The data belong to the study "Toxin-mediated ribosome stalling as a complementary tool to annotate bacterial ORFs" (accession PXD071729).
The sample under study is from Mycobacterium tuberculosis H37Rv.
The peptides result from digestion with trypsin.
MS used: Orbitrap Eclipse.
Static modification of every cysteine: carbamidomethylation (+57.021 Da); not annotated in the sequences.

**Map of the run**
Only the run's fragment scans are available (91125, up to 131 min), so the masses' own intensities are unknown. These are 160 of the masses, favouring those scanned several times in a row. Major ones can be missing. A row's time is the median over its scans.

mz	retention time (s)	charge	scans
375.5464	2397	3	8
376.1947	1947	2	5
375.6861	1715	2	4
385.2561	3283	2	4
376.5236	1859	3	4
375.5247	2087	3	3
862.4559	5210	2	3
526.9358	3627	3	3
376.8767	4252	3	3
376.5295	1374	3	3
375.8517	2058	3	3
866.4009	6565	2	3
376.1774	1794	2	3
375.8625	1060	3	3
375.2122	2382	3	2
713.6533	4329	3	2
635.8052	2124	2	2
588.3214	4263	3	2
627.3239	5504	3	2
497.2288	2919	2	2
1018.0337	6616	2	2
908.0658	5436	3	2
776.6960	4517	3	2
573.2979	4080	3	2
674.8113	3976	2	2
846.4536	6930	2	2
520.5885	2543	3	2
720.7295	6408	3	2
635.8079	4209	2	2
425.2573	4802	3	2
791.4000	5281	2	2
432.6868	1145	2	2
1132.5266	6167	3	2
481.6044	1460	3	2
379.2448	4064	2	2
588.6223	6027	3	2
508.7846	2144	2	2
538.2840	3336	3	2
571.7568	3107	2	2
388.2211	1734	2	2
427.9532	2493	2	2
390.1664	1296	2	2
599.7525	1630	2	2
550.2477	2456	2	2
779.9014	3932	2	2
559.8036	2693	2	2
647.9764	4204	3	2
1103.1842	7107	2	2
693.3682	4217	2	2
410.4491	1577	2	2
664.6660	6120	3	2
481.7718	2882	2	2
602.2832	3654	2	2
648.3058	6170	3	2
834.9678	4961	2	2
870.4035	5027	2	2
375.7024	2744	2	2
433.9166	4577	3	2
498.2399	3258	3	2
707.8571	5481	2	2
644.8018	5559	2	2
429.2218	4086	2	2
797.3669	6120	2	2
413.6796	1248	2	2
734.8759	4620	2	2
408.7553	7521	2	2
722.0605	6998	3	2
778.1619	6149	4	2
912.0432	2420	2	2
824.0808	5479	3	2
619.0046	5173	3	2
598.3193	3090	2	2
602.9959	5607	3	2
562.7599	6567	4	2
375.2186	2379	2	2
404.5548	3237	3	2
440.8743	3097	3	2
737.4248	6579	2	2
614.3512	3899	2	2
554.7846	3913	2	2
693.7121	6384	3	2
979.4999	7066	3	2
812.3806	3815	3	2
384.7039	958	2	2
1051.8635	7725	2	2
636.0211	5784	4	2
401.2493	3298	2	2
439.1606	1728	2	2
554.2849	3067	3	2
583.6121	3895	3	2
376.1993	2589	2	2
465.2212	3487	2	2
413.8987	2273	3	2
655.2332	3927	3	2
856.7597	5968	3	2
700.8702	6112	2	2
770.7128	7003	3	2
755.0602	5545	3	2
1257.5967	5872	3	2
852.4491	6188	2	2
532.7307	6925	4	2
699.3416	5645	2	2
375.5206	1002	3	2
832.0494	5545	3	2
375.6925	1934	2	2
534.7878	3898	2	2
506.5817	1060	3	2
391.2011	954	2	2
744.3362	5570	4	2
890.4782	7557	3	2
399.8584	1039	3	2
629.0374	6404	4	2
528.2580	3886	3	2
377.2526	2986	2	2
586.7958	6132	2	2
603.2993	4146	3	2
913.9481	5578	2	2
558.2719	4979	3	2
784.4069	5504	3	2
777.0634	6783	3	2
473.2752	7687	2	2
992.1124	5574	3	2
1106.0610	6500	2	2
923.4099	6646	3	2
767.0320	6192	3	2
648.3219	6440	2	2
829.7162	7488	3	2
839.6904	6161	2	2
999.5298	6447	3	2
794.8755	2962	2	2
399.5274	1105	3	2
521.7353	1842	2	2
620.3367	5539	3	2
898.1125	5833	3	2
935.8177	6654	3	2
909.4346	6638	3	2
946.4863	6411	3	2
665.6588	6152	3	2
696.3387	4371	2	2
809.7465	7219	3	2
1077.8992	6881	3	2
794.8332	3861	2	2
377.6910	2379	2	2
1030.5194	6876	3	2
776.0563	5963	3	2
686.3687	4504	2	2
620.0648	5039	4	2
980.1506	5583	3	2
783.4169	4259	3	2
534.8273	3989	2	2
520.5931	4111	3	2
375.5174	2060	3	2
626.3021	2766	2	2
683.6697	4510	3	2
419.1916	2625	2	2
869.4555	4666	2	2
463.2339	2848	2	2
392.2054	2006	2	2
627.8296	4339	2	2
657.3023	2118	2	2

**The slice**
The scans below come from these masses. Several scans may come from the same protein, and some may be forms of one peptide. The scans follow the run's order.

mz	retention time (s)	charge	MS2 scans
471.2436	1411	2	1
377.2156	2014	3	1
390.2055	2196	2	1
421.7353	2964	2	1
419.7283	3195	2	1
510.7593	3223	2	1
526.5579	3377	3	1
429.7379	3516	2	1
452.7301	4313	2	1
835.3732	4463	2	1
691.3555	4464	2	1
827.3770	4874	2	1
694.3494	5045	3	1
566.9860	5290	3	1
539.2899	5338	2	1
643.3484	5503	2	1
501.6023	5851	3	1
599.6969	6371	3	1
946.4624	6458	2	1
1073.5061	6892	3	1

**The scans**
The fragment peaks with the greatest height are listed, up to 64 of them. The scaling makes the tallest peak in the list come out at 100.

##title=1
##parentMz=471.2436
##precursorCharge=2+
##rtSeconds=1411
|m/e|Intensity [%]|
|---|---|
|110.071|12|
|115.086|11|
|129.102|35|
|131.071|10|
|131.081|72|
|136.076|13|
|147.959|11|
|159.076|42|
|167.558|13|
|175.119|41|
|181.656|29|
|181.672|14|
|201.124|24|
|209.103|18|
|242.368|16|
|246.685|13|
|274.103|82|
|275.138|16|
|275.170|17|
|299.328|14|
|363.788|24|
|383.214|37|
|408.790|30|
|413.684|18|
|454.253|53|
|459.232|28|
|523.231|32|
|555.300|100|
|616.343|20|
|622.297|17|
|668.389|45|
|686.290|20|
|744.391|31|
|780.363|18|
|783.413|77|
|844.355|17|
Match: SADLTAHAR - almost certain, 99%
Protein: HTH-type transcriptional regulatory protein RaaS (raaS, O86312)
Interpreted peaks: imm H (110.071), a2 (131.081), b2 (159.076), y1 (175.119), AH internal (209.103), b3 (274.103), y3 (383.214), y4 (454.253), y5 (555.300), y6 (668.389), y7 (783.413)

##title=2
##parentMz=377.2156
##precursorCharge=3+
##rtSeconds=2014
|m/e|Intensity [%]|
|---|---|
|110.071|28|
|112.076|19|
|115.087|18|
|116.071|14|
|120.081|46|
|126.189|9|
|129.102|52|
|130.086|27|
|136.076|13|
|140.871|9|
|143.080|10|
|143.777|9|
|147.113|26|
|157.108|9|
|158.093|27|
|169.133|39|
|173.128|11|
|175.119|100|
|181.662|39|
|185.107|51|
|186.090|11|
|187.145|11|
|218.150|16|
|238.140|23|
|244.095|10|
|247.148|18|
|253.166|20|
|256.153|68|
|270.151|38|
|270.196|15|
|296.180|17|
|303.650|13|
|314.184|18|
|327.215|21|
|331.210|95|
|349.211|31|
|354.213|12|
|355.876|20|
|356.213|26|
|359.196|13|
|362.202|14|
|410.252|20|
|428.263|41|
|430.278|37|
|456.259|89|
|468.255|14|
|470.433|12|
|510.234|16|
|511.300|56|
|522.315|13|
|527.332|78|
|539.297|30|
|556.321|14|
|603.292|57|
Match: RLGTAGDQLAK - almost certain, 99%
Protein: Uncharacterized protein Rv2000 (Rv2000, P9WLN7)
Interpreted peaks: y1-18 (129.102), y1-17 (130.086), y1 (147.113), y2 (218.150), b2-17 (253.166), b6-17^2 (270.151), b2 (270.196), b3 (327.215), b4-18 (410.252), b4 (428.263), b6-17 (539.297), b6 (556.321)

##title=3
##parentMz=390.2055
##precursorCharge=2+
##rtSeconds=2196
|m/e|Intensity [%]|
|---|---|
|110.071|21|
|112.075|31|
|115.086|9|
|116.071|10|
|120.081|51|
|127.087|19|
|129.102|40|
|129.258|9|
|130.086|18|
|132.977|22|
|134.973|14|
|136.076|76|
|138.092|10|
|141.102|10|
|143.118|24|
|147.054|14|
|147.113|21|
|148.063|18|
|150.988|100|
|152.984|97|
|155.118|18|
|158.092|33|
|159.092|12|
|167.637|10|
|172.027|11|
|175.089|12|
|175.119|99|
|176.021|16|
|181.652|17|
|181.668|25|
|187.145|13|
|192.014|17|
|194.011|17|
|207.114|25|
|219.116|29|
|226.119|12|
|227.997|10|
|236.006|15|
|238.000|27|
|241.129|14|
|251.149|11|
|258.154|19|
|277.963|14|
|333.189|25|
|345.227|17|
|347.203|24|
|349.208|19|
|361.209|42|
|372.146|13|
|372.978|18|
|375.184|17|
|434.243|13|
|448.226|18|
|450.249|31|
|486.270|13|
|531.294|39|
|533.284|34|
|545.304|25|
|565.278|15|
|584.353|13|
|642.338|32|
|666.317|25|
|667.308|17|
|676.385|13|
Match: no reliable match

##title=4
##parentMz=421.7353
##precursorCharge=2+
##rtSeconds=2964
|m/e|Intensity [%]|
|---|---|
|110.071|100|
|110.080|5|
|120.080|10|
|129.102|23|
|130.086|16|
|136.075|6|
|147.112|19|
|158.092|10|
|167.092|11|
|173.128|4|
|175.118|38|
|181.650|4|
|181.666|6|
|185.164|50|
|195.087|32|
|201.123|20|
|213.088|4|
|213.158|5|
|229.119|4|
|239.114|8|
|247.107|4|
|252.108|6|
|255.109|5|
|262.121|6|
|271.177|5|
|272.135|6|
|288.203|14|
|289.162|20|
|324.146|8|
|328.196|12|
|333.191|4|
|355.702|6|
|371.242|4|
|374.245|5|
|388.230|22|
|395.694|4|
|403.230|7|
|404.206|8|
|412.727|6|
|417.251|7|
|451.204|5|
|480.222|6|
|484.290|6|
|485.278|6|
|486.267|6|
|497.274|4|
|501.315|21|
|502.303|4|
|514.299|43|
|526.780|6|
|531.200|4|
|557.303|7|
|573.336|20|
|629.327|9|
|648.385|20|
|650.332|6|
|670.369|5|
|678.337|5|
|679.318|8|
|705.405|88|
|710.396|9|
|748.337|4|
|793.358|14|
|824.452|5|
Match: HGFGVGLR - almost certain, 99%
Protein: HTH-type transcriptional regulatory protein RaaS (raaS, O86312)
Interpreted peaks: imm H (110.071), imm F (120.080), y1-17 (158.092), a2 (167.092), y1 (175.118), b2 (195.087), GFG internal (262.121), y2-17 (271.177), y2 (288.203), b3-18 (324.146), y3-17 (328.196), prec-18^2 (412.727), y5-17 (484.290), y5 (501.315), y6 (648.385), y7 (705.405)

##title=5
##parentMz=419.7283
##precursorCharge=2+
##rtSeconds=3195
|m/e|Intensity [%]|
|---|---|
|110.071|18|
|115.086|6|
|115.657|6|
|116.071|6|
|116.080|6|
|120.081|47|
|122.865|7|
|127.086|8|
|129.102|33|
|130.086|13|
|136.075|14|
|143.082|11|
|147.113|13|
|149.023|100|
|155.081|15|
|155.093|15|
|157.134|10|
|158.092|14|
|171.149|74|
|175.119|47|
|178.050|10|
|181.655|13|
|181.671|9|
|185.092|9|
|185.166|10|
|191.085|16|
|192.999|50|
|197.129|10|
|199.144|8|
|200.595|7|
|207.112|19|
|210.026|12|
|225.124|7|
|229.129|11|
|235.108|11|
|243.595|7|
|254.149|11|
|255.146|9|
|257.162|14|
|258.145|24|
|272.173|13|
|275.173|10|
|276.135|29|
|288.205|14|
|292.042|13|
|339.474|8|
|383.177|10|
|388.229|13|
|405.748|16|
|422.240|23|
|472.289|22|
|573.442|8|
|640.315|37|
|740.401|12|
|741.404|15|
Match: VVSMFQK - highly likely, 90%
Protein: Uncharacterized protein Rv2000 (Rv2000, P9WLN7)
Interpreted peaks: imm F (120.081), y1-18 (129.102), y1-17 (130.086), y1 (147.113), a2 (171.149), b2 (199.144), y2-18 (257.162), y2-17 (258.145), y2 (275.173), y3 (422.240), y5 (640.315)

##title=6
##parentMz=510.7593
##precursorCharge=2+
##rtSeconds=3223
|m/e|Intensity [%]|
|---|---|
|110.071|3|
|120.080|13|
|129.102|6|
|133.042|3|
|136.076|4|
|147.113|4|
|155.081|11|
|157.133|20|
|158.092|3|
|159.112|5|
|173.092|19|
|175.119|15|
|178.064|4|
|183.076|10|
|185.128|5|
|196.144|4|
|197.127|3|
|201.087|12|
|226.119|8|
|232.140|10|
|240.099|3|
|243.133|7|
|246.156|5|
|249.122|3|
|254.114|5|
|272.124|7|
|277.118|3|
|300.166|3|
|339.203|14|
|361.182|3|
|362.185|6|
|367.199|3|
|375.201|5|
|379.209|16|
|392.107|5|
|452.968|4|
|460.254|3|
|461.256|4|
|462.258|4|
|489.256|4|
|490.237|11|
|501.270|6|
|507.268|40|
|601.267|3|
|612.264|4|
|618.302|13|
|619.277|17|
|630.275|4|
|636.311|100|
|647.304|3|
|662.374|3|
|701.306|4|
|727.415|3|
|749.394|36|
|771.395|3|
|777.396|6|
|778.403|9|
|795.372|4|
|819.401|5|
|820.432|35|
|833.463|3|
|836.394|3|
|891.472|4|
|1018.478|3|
Match: EAAIEQFGR - almost certain, 99%
Protein: HTH-type transcriptional regulatory protein RaaS (raaS, O86312)
Interpreted peaks: imm F (120.080), AI-28 internal (157.133), y1-17 (158.092), a2 (173.092), y1 (175.119), b2-18 (183.076), AI internal (185.128), b2 (201.087), y2 (232.140), IE internal (243.133), b3-18 (254.114), b3 (272.124), y3-17 (362.185), b4-18 (367.199), y6^2 (375.201), y3 (379.209), y4-18 (489.256), y4-17 (490.237), y4 (507.268), y5-18 (618.302), y5-17 (619.277), y5 (636.311), y6 (749.394), y7 (820.432), y8 (891.472)

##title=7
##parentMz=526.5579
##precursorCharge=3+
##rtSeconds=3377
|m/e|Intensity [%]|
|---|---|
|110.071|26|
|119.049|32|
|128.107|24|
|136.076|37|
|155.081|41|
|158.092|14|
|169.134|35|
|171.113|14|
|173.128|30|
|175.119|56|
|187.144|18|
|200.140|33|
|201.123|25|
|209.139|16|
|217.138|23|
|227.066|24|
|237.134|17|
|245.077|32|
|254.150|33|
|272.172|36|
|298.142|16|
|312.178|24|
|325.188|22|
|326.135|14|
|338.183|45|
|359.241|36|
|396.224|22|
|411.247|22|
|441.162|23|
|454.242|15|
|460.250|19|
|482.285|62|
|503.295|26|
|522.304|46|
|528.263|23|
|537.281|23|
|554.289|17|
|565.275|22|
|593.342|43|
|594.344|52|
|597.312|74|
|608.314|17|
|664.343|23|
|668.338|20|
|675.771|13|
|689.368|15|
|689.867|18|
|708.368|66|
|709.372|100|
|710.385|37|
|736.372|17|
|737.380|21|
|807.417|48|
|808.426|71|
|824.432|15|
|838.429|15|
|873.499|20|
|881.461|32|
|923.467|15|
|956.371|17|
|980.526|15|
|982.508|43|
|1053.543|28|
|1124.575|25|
Match: NIAGEHSDWDDYR - highly likely, 90%
Protein: F420H(2)-dependent reductase Rv1155 (Rv1155, O06553)
Interpreted peaks: imm H (110.071), imm Y (136.076), y1-17 (158.092), y1 (175.119), a2 (200.140), y2 (338.183), y11^2 (675.771), y7 (956.371)
Probably mixed in: VTPGVAATGNLDAVHR (3+), giving b2 (201.123), y2 (312.178), y3 (411.247), y4 (482.285), y5 (597.312), y7 (824.432), y8 (881.461), y9 (982.508), y10 (1053.543), y11 (1124.575)

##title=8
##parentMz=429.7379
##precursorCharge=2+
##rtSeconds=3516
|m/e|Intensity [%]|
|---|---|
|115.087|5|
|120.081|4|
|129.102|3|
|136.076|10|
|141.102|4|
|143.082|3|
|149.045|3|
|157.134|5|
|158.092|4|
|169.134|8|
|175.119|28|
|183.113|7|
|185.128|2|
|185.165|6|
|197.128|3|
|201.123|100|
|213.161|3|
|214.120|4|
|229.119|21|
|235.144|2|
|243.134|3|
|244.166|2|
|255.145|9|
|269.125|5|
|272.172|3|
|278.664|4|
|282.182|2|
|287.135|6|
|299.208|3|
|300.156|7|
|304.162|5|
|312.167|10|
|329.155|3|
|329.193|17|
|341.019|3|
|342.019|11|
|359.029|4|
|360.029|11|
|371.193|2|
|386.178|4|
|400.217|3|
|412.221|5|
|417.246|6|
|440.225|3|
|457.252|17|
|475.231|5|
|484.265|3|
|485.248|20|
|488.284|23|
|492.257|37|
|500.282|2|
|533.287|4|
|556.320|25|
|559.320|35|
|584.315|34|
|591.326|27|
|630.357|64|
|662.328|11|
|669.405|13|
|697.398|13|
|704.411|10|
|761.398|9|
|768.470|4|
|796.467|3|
Match: DLAAAIER - almost certain, 99%
Protein: Alanine aminotransferase (aspC, P9WQ91)
Interpreted peaks: AA-28 internal (115.087), AA internal (143.082), LA-28 internal (157.134), y1-17 (158.092), y1 (175.119), LA internal (185.128), a2 (201.123), AAA internal (214.120), b2 (229.119), IE internal (243.134), y2-17 (287.135), b3 (300.156), y2 (304.162), b4 (371.193), y3-17 (400.217), y3 (417.246), y4 (488.284), y5 (559.320), y6 (630.357)
Probably mixed in: GRDGVVIVYGPR (3+), giving y2 (272.172), b3 (329.155), y3 (329.193), b4 (386.178), b5 (485.248), y4 (492.257), b6 (584.315), y5 (591.326), b7 (697.398), y6 (704.411), b8 (796.467)

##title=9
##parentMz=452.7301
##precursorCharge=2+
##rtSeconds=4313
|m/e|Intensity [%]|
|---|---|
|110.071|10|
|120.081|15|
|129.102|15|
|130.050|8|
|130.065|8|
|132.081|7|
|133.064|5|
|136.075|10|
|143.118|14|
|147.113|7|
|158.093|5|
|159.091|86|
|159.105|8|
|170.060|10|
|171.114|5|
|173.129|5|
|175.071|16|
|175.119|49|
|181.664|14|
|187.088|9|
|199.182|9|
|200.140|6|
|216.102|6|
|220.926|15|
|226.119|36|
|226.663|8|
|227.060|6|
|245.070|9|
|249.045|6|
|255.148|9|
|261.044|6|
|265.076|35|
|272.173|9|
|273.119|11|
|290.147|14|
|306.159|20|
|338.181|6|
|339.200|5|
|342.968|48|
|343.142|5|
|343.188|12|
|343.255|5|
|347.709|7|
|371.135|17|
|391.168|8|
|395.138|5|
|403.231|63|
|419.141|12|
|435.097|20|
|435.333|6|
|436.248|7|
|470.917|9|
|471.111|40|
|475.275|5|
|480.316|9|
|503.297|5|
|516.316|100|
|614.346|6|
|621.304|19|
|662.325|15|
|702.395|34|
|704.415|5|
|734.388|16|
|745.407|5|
Match: DSWLIDR - almost certain, 99%
Protein: Uncharacterized protein Rv2000 (Rv2000, P9WLN7)
Interpreted peaks: y1-17 (158.093), imm W (159.091), a2 (175.071), y1 (175.119), y2-17 (273.119), y2 (290.147), y5-17^2 (343.188), b3-18 (371.135), y3 (403.231), y4 (516.316), y5 (702.395)

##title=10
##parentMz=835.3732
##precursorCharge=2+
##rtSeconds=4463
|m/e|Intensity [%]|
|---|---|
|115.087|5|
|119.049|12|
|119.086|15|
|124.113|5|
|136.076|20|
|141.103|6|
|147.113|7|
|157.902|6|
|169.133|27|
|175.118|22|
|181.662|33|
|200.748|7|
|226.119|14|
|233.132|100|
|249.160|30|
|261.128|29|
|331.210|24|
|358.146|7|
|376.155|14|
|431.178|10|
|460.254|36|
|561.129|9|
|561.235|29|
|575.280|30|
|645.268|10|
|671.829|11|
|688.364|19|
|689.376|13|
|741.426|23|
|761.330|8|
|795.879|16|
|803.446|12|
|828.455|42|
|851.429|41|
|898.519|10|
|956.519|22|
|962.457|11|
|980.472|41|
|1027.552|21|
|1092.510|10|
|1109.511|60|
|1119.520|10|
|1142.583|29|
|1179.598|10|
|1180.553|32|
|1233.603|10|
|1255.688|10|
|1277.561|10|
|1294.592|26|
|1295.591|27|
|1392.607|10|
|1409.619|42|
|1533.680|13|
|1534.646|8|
Match: M[+15.9949]IDNAEEYLDEGVR - almost certain, 99%
Protein: HTH-type transcriptional regulatory protein RaaS (raaS, O86312)
Interpreted peaks: imm Y (136.076), y1 (175.118), a2 (233.132), b2 (261.128), y3 (331.210), b3-18 (358.146), b3 (376.155), y4 (460.254), b5 (561.235), y5 (575.280), y6 (688.364), y7 (851.429), y8-18 (962.457), y8 (980.472), y9 (1109.511), y10 (1180.553), y11-17 (1277.561), y11 (1294.592), y11 iso1 (1295.591), y12-17 (1392.607), y12 (1409.619)

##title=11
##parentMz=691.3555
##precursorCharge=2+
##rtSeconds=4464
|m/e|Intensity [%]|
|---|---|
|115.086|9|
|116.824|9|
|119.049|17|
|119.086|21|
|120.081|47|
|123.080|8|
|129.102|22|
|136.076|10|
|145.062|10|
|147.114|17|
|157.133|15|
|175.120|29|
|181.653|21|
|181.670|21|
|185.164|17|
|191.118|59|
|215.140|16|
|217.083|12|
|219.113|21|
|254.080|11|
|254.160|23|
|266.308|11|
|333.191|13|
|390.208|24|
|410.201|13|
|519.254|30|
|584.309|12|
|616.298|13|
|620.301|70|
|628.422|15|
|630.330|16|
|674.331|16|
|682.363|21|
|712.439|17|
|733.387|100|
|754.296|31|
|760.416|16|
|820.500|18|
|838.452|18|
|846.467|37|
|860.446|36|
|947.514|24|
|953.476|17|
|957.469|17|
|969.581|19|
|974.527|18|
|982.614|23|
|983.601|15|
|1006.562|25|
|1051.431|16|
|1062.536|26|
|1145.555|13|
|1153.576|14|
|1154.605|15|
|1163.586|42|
Match: AFTDTLITESGAR - highly likely, 90%
Protein: Uncharacterized protein Rv2000 (Rv2000, P9WLN7)
Interpreted peaks: imm F (120.081), SG internal (145.062), y1 (175.120), a2 (191.118), TL internal (215.140), TD internal (217.083), b2 (219.113), y4 (390.208), y5 (519.254), y6 (620.301), y7 (733.387), y8 (846.467), y9 (947.514), y10 (1062.536), y11 (1163.586)

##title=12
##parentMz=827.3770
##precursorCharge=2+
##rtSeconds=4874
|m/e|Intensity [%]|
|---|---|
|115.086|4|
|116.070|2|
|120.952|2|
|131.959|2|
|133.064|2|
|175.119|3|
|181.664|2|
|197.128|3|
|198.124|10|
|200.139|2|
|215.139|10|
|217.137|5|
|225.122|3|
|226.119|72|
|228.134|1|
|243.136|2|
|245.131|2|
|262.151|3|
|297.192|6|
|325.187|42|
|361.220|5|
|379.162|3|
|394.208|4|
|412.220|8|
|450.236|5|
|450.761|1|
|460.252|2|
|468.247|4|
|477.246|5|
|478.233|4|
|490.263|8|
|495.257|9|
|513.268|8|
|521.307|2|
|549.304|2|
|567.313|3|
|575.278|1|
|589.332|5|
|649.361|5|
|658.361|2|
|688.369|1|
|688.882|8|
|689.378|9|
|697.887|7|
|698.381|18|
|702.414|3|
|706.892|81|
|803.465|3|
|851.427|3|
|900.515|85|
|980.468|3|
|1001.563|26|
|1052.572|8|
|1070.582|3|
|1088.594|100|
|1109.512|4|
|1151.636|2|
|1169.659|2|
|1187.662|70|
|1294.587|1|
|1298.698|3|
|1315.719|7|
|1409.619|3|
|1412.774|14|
Relative to scan 10, the neutral mass is about 15.99 Da lighter. The peaks in common include scan 10's y4, y5, y6, y7, y8, y9, y11 and y12. Moved by the same mass: that scan's b2 to 245.131.
Match: MIDNAEEYLDEGVR - highly likely, 90%
Protein: HTH-type transcriptional regulatory protein RaaS (raaS, O86312)
Interpreted peaks: y1 (175.119), a2 (217.137), b2 (245.131), y4 (460.252), y5 (575.278), y6 (688.369), y7 (851.427), y8 (980.468), y9 (1109.512), y11 (1294.587), y12 (1409.619)

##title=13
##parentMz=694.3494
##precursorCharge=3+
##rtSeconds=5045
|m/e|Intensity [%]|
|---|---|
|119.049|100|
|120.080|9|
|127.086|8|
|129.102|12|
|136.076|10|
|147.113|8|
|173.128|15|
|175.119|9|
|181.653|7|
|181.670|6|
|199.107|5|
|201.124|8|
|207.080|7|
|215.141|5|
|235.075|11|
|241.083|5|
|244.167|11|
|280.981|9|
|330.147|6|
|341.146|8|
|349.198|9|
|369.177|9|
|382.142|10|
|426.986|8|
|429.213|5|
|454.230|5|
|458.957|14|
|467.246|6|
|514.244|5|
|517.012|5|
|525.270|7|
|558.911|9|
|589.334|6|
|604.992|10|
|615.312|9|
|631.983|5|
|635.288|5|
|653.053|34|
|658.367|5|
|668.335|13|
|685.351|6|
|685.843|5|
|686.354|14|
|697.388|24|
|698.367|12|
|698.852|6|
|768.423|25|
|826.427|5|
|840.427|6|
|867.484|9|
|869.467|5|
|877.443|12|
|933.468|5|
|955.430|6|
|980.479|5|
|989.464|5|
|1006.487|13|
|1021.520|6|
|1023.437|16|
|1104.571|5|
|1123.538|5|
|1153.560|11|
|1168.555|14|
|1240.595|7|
Match: PAPYSVAPGVDCVAPNELPK - highly likely, 90%
Protein: Uncharacterized protein Rv2000 (Rv2000, P9WLN7)
Interpreted peaks: y1-18 (129.102), imm Y (136.076), y1 (147.113), y2 (244.167), PNE internal (341.146), y6^2 (349.198), PGVD internal (369.177), b4 (429.213), PNEL internal (454.230), b6 (615.312), b7-18 (668.335), b7 (686.354), y6 (697.388), y7 (768.423), b9 (840.427), y8 (867.484)

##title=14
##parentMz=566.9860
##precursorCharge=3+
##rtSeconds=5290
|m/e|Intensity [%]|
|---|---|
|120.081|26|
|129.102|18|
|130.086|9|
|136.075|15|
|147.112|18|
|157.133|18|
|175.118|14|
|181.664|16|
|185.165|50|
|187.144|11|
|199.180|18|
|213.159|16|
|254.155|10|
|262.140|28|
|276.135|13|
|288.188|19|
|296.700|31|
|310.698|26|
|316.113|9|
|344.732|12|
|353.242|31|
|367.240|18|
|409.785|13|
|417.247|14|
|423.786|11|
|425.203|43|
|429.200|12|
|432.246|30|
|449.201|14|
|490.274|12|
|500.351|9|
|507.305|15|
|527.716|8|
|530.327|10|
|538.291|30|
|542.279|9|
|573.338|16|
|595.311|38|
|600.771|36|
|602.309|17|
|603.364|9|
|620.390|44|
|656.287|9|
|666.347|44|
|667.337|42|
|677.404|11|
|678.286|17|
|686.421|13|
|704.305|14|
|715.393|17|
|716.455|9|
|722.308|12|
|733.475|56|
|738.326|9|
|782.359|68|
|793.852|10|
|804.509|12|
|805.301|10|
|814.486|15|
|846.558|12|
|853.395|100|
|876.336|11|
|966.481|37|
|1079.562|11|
Match: KHQLLLLADEIYDK - almost certain, 99%
Protein: Alanine aminotransferase (aspC, P9WQ91)
Interpreted peaks: y1-18 (129.102), y1-17 (130.086), imm Y (136.075), y1 (147.112), b4^2 (254.155), y2 (262.140), b5^2 (310.698), ADE internal (316.113), b6^2 (367.240), b7^2 (423.786), y3 (425.203), LADE internal (429.200), b4-17 (490.274), b4 (507.305), y4 (538.291), b5-17 (603.364), b5 (620.390), y5 (667.337), b6-17 (716.455), b6 (733.475), y6 (782.359), b7 (846.558), y7 (853.395), y8 (966.481), y9 (1079.562)
Probably mixed in: TAFQLGVLER (2+), giving y1 (175.118), y3 (417.247), y5 (573.338), y6 (686.421), y7 (814.486)

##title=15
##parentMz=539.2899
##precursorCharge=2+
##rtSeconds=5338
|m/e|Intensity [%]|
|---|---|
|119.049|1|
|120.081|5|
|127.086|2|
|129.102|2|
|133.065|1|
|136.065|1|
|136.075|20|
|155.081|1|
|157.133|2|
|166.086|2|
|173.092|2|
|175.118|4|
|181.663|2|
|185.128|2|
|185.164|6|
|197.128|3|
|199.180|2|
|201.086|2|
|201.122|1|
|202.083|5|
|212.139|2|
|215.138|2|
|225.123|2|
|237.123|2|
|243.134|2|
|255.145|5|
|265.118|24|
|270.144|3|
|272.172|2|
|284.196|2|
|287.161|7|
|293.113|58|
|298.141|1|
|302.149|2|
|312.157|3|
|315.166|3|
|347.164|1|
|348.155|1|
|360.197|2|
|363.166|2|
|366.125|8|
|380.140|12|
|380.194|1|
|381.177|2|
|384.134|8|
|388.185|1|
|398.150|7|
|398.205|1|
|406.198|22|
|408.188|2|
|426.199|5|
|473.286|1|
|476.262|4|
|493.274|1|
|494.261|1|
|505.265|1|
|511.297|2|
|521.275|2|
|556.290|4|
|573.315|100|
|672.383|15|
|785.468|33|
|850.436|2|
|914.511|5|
Match: YELVPGFPR - almost certain, 99%
Protein: Alanine aminotransferase (aspC, P9WQ91)
Interpreted peaks: imm F (120.081), PG-28 internal (127.086), imm Y (136.075), PG internal (155.081), y1 (175.118), VP internal (197.128), EL-28 internal (215.138), EL-18 internal (225.123), EL internal (243.134), y2-17 (255.145), a2 (265.118), y2 (272.172), y5^2 (287.161), b2 (293.113), PGF internal (302.149), b3-18 (388.185), b3 (406.198), y4 (476.262), b4 (505.265), y5-17 (556.290), y5 (573.315), y6 (672.383), y7 (785.468), y8 (914.511)

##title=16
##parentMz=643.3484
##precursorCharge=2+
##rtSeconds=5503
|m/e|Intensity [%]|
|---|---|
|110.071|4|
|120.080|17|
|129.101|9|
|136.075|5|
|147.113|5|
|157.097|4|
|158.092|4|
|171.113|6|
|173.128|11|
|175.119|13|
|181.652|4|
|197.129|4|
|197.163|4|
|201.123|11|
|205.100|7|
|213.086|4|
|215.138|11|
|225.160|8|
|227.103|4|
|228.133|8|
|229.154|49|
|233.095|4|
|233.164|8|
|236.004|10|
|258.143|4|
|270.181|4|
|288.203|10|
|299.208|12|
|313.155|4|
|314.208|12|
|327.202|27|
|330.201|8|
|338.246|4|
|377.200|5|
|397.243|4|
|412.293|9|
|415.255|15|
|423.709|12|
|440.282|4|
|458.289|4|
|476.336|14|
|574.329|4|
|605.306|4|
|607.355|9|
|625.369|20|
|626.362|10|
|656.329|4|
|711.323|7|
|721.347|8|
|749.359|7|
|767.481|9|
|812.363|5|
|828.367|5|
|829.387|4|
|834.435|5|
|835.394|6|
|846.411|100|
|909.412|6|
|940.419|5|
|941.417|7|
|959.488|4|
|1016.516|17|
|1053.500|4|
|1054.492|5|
Match: GVIGLPGSPFGER - almost certain, 99%
Protein: Epoxide hydrolase B (ephB, I6YC03)
Interpreted peaks: imm F (120.080), a2 (129.101), b2 (157.097), y1-17 (158.092), y1 (175.119), b3 (270.181), a4 (299.208), b4 (327.202), a5 (412.293), y8^2 (423.709), b5 (440.282), y5 (605.306), y7 (749.359), y8-17 (829.387), y8 (846.411), y9 (959.488), y10 (1016.516)

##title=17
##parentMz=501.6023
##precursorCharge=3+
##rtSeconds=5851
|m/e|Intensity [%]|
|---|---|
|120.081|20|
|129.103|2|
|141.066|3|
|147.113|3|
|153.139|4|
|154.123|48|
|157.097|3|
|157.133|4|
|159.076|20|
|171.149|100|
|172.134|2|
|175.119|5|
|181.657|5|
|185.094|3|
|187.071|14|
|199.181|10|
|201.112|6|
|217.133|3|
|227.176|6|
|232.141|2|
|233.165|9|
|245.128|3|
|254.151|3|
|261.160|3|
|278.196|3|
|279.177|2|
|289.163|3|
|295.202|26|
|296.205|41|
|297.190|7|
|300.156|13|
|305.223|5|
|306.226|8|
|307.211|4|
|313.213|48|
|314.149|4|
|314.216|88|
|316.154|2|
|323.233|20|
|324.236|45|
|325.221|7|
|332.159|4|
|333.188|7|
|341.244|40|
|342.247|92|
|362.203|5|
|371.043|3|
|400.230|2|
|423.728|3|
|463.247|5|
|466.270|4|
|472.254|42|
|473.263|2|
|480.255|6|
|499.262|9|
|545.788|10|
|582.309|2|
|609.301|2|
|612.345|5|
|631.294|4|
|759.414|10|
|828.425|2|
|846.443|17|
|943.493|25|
Match: DALLFPSFIHSQK - highly likely, 90%
Protein: Catalase (CAT, P00432, Bos taurus), a common contaminant
Interpreted peaks: imm F (120.081), y1-18 (129.103), y1 (147.113), a2 (159.076), b2 (187.071), b3 (300.156), FPS-18 internal (314.149), FPS internal (332.159), y3 (362.203), y7^2 (423.728), y8-18^2 (463.247), y8^2 (472.254), y4 (499.262), y9^2 (545.788), y5 (612.345), y6 (759.414), y7 (846.443), y8 (943.493)

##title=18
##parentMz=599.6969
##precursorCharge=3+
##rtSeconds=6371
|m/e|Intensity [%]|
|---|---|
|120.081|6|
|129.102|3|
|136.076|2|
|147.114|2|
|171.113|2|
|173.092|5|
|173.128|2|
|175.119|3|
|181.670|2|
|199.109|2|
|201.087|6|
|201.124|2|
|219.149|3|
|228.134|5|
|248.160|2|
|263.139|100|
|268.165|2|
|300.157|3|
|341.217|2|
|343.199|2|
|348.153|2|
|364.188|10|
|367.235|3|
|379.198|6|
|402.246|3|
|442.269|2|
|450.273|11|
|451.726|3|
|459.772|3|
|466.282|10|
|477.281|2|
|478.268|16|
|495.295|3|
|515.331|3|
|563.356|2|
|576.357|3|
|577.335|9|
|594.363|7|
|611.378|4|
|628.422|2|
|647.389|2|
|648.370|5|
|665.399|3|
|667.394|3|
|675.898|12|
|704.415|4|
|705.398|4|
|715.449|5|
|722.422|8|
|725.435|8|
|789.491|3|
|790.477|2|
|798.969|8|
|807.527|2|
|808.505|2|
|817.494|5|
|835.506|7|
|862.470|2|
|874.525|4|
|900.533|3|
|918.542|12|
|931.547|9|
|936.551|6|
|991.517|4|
Match: LNLLADLLPPLSHKPR - highly likely, 90%
Protein: Uncharacterized protein Rv2000 (Rv2000, P9WLN7)
Interpreted peaks: y1 (175.119), b2 (228.134), b3 (341.217), y8^2 (466.282), y8 (931.547)

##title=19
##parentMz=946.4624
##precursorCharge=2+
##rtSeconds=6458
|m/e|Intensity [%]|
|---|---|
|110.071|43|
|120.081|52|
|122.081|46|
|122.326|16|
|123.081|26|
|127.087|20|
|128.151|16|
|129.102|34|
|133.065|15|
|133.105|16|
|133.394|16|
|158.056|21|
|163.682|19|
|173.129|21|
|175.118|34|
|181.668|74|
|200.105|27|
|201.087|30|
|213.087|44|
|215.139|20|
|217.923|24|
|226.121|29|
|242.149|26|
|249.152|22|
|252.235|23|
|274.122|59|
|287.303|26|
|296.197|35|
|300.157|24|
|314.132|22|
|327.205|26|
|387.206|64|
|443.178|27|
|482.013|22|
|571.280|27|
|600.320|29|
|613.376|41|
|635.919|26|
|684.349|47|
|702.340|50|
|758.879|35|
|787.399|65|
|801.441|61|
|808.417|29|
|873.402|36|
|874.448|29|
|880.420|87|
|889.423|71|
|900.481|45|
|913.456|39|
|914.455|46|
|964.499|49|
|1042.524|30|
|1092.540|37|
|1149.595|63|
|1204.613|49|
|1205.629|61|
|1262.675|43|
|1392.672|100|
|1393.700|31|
Match: no reliable match

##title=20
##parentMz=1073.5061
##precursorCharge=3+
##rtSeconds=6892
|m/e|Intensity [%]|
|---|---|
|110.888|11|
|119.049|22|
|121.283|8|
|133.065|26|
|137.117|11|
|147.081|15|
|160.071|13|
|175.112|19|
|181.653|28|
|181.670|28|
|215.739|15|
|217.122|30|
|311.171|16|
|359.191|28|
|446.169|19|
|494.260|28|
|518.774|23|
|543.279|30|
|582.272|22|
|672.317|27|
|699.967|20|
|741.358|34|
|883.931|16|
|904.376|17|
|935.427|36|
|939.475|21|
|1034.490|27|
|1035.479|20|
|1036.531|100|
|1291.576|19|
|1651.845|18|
Match: NPVNYFAEVEQLAFDPSNM[+15.9949]PPGIEPSPDK - highly likely, 90%
Protein: Catalase (CAT, P00432, Bos taurus), a common contaminant
Interpreted peaks: b3 (311.171), y3 (359.191), PSNM[+15.9949] internal (446.169), PPGIE internal (494.260), y10^2 (518.774), y5 (543.279), y6 (672.317), y14^2 (741.358), b8 (935.427), y9 (939.475), b9 (1034.490), y10 (1036.531), b11 (1291.576)

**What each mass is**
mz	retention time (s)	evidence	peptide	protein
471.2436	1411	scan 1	SADLTAHAR	raaS
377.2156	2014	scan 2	RLGTAGDQLAK	Rv2000
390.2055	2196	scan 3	no label	-
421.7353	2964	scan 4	HGFGVGLR	raaS
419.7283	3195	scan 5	VVSMFQK	Rv2000
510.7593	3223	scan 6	EAAIEQFGR	raaS
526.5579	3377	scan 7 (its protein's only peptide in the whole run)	NIAGEHSDWDDYR	Rv1155 (rests on one peptide)
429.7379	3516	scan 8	DLAAAIER	aspC
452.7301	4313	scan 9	DSWLIDR	Rv2000
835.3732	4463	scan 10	M[+15.9949]IDNAEEYLDEGVR	raaS
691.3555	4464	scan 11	AFTDTLITESGAR	Rv2000
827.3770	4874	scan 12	MIDNAEEYLDEGVR	raaS
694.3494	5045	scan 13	PAPYSVAPGVDCVAPNELPK	Rv2000
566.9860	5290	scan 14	KHQLLLLADEIYDK	aspC
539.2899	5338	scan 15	YELVPGFPR	aspC
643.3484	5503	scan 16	GVIGLPGSPFGER	ephB
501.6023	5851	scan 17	DALLFPSFIHSQK	CAT of Bos taurus, a contaminant
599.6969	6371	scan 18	LNLLADLLPPLSHKPR	Rv2000
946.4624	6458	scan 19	no label	-
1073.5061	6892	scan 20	NPVNYFAEVEQLAFDPSNM[+15.9949]PPGIEPSPDK	CAT of Bos taurus, a contaminant

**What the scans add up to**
- Scans 1, 4, 6, 10 and 12: 4 peptides of HTH-type transcriptional regulatory protein RaaS (raaS, O86312). These scans cover residues 3-11, 14-30 and 116-129 of its 212 residues.
- Scans 2, 5, 9, 11, 13 and 18: 6 peptides of Uncharacterized protein Rv2000 (Rv2000, P9WLN7). These scans cover residues 88-100, 223-242, 282-288, 488-503 and 508-525 of its 537 residues.
- Scans 8, 14 and 15: 3 peptides of Alanine aminotransferase (aspC, P9WQ91). These scans cover residues 109-117, 224-237 and 412-419 of its 429 residues.
- Scans 17 and 20: 2 peptides of Catalase (CAT, P00432, Bos taurus), a common contaminant. These scans cover residues 157-169 and 321-349 of its 527 residues.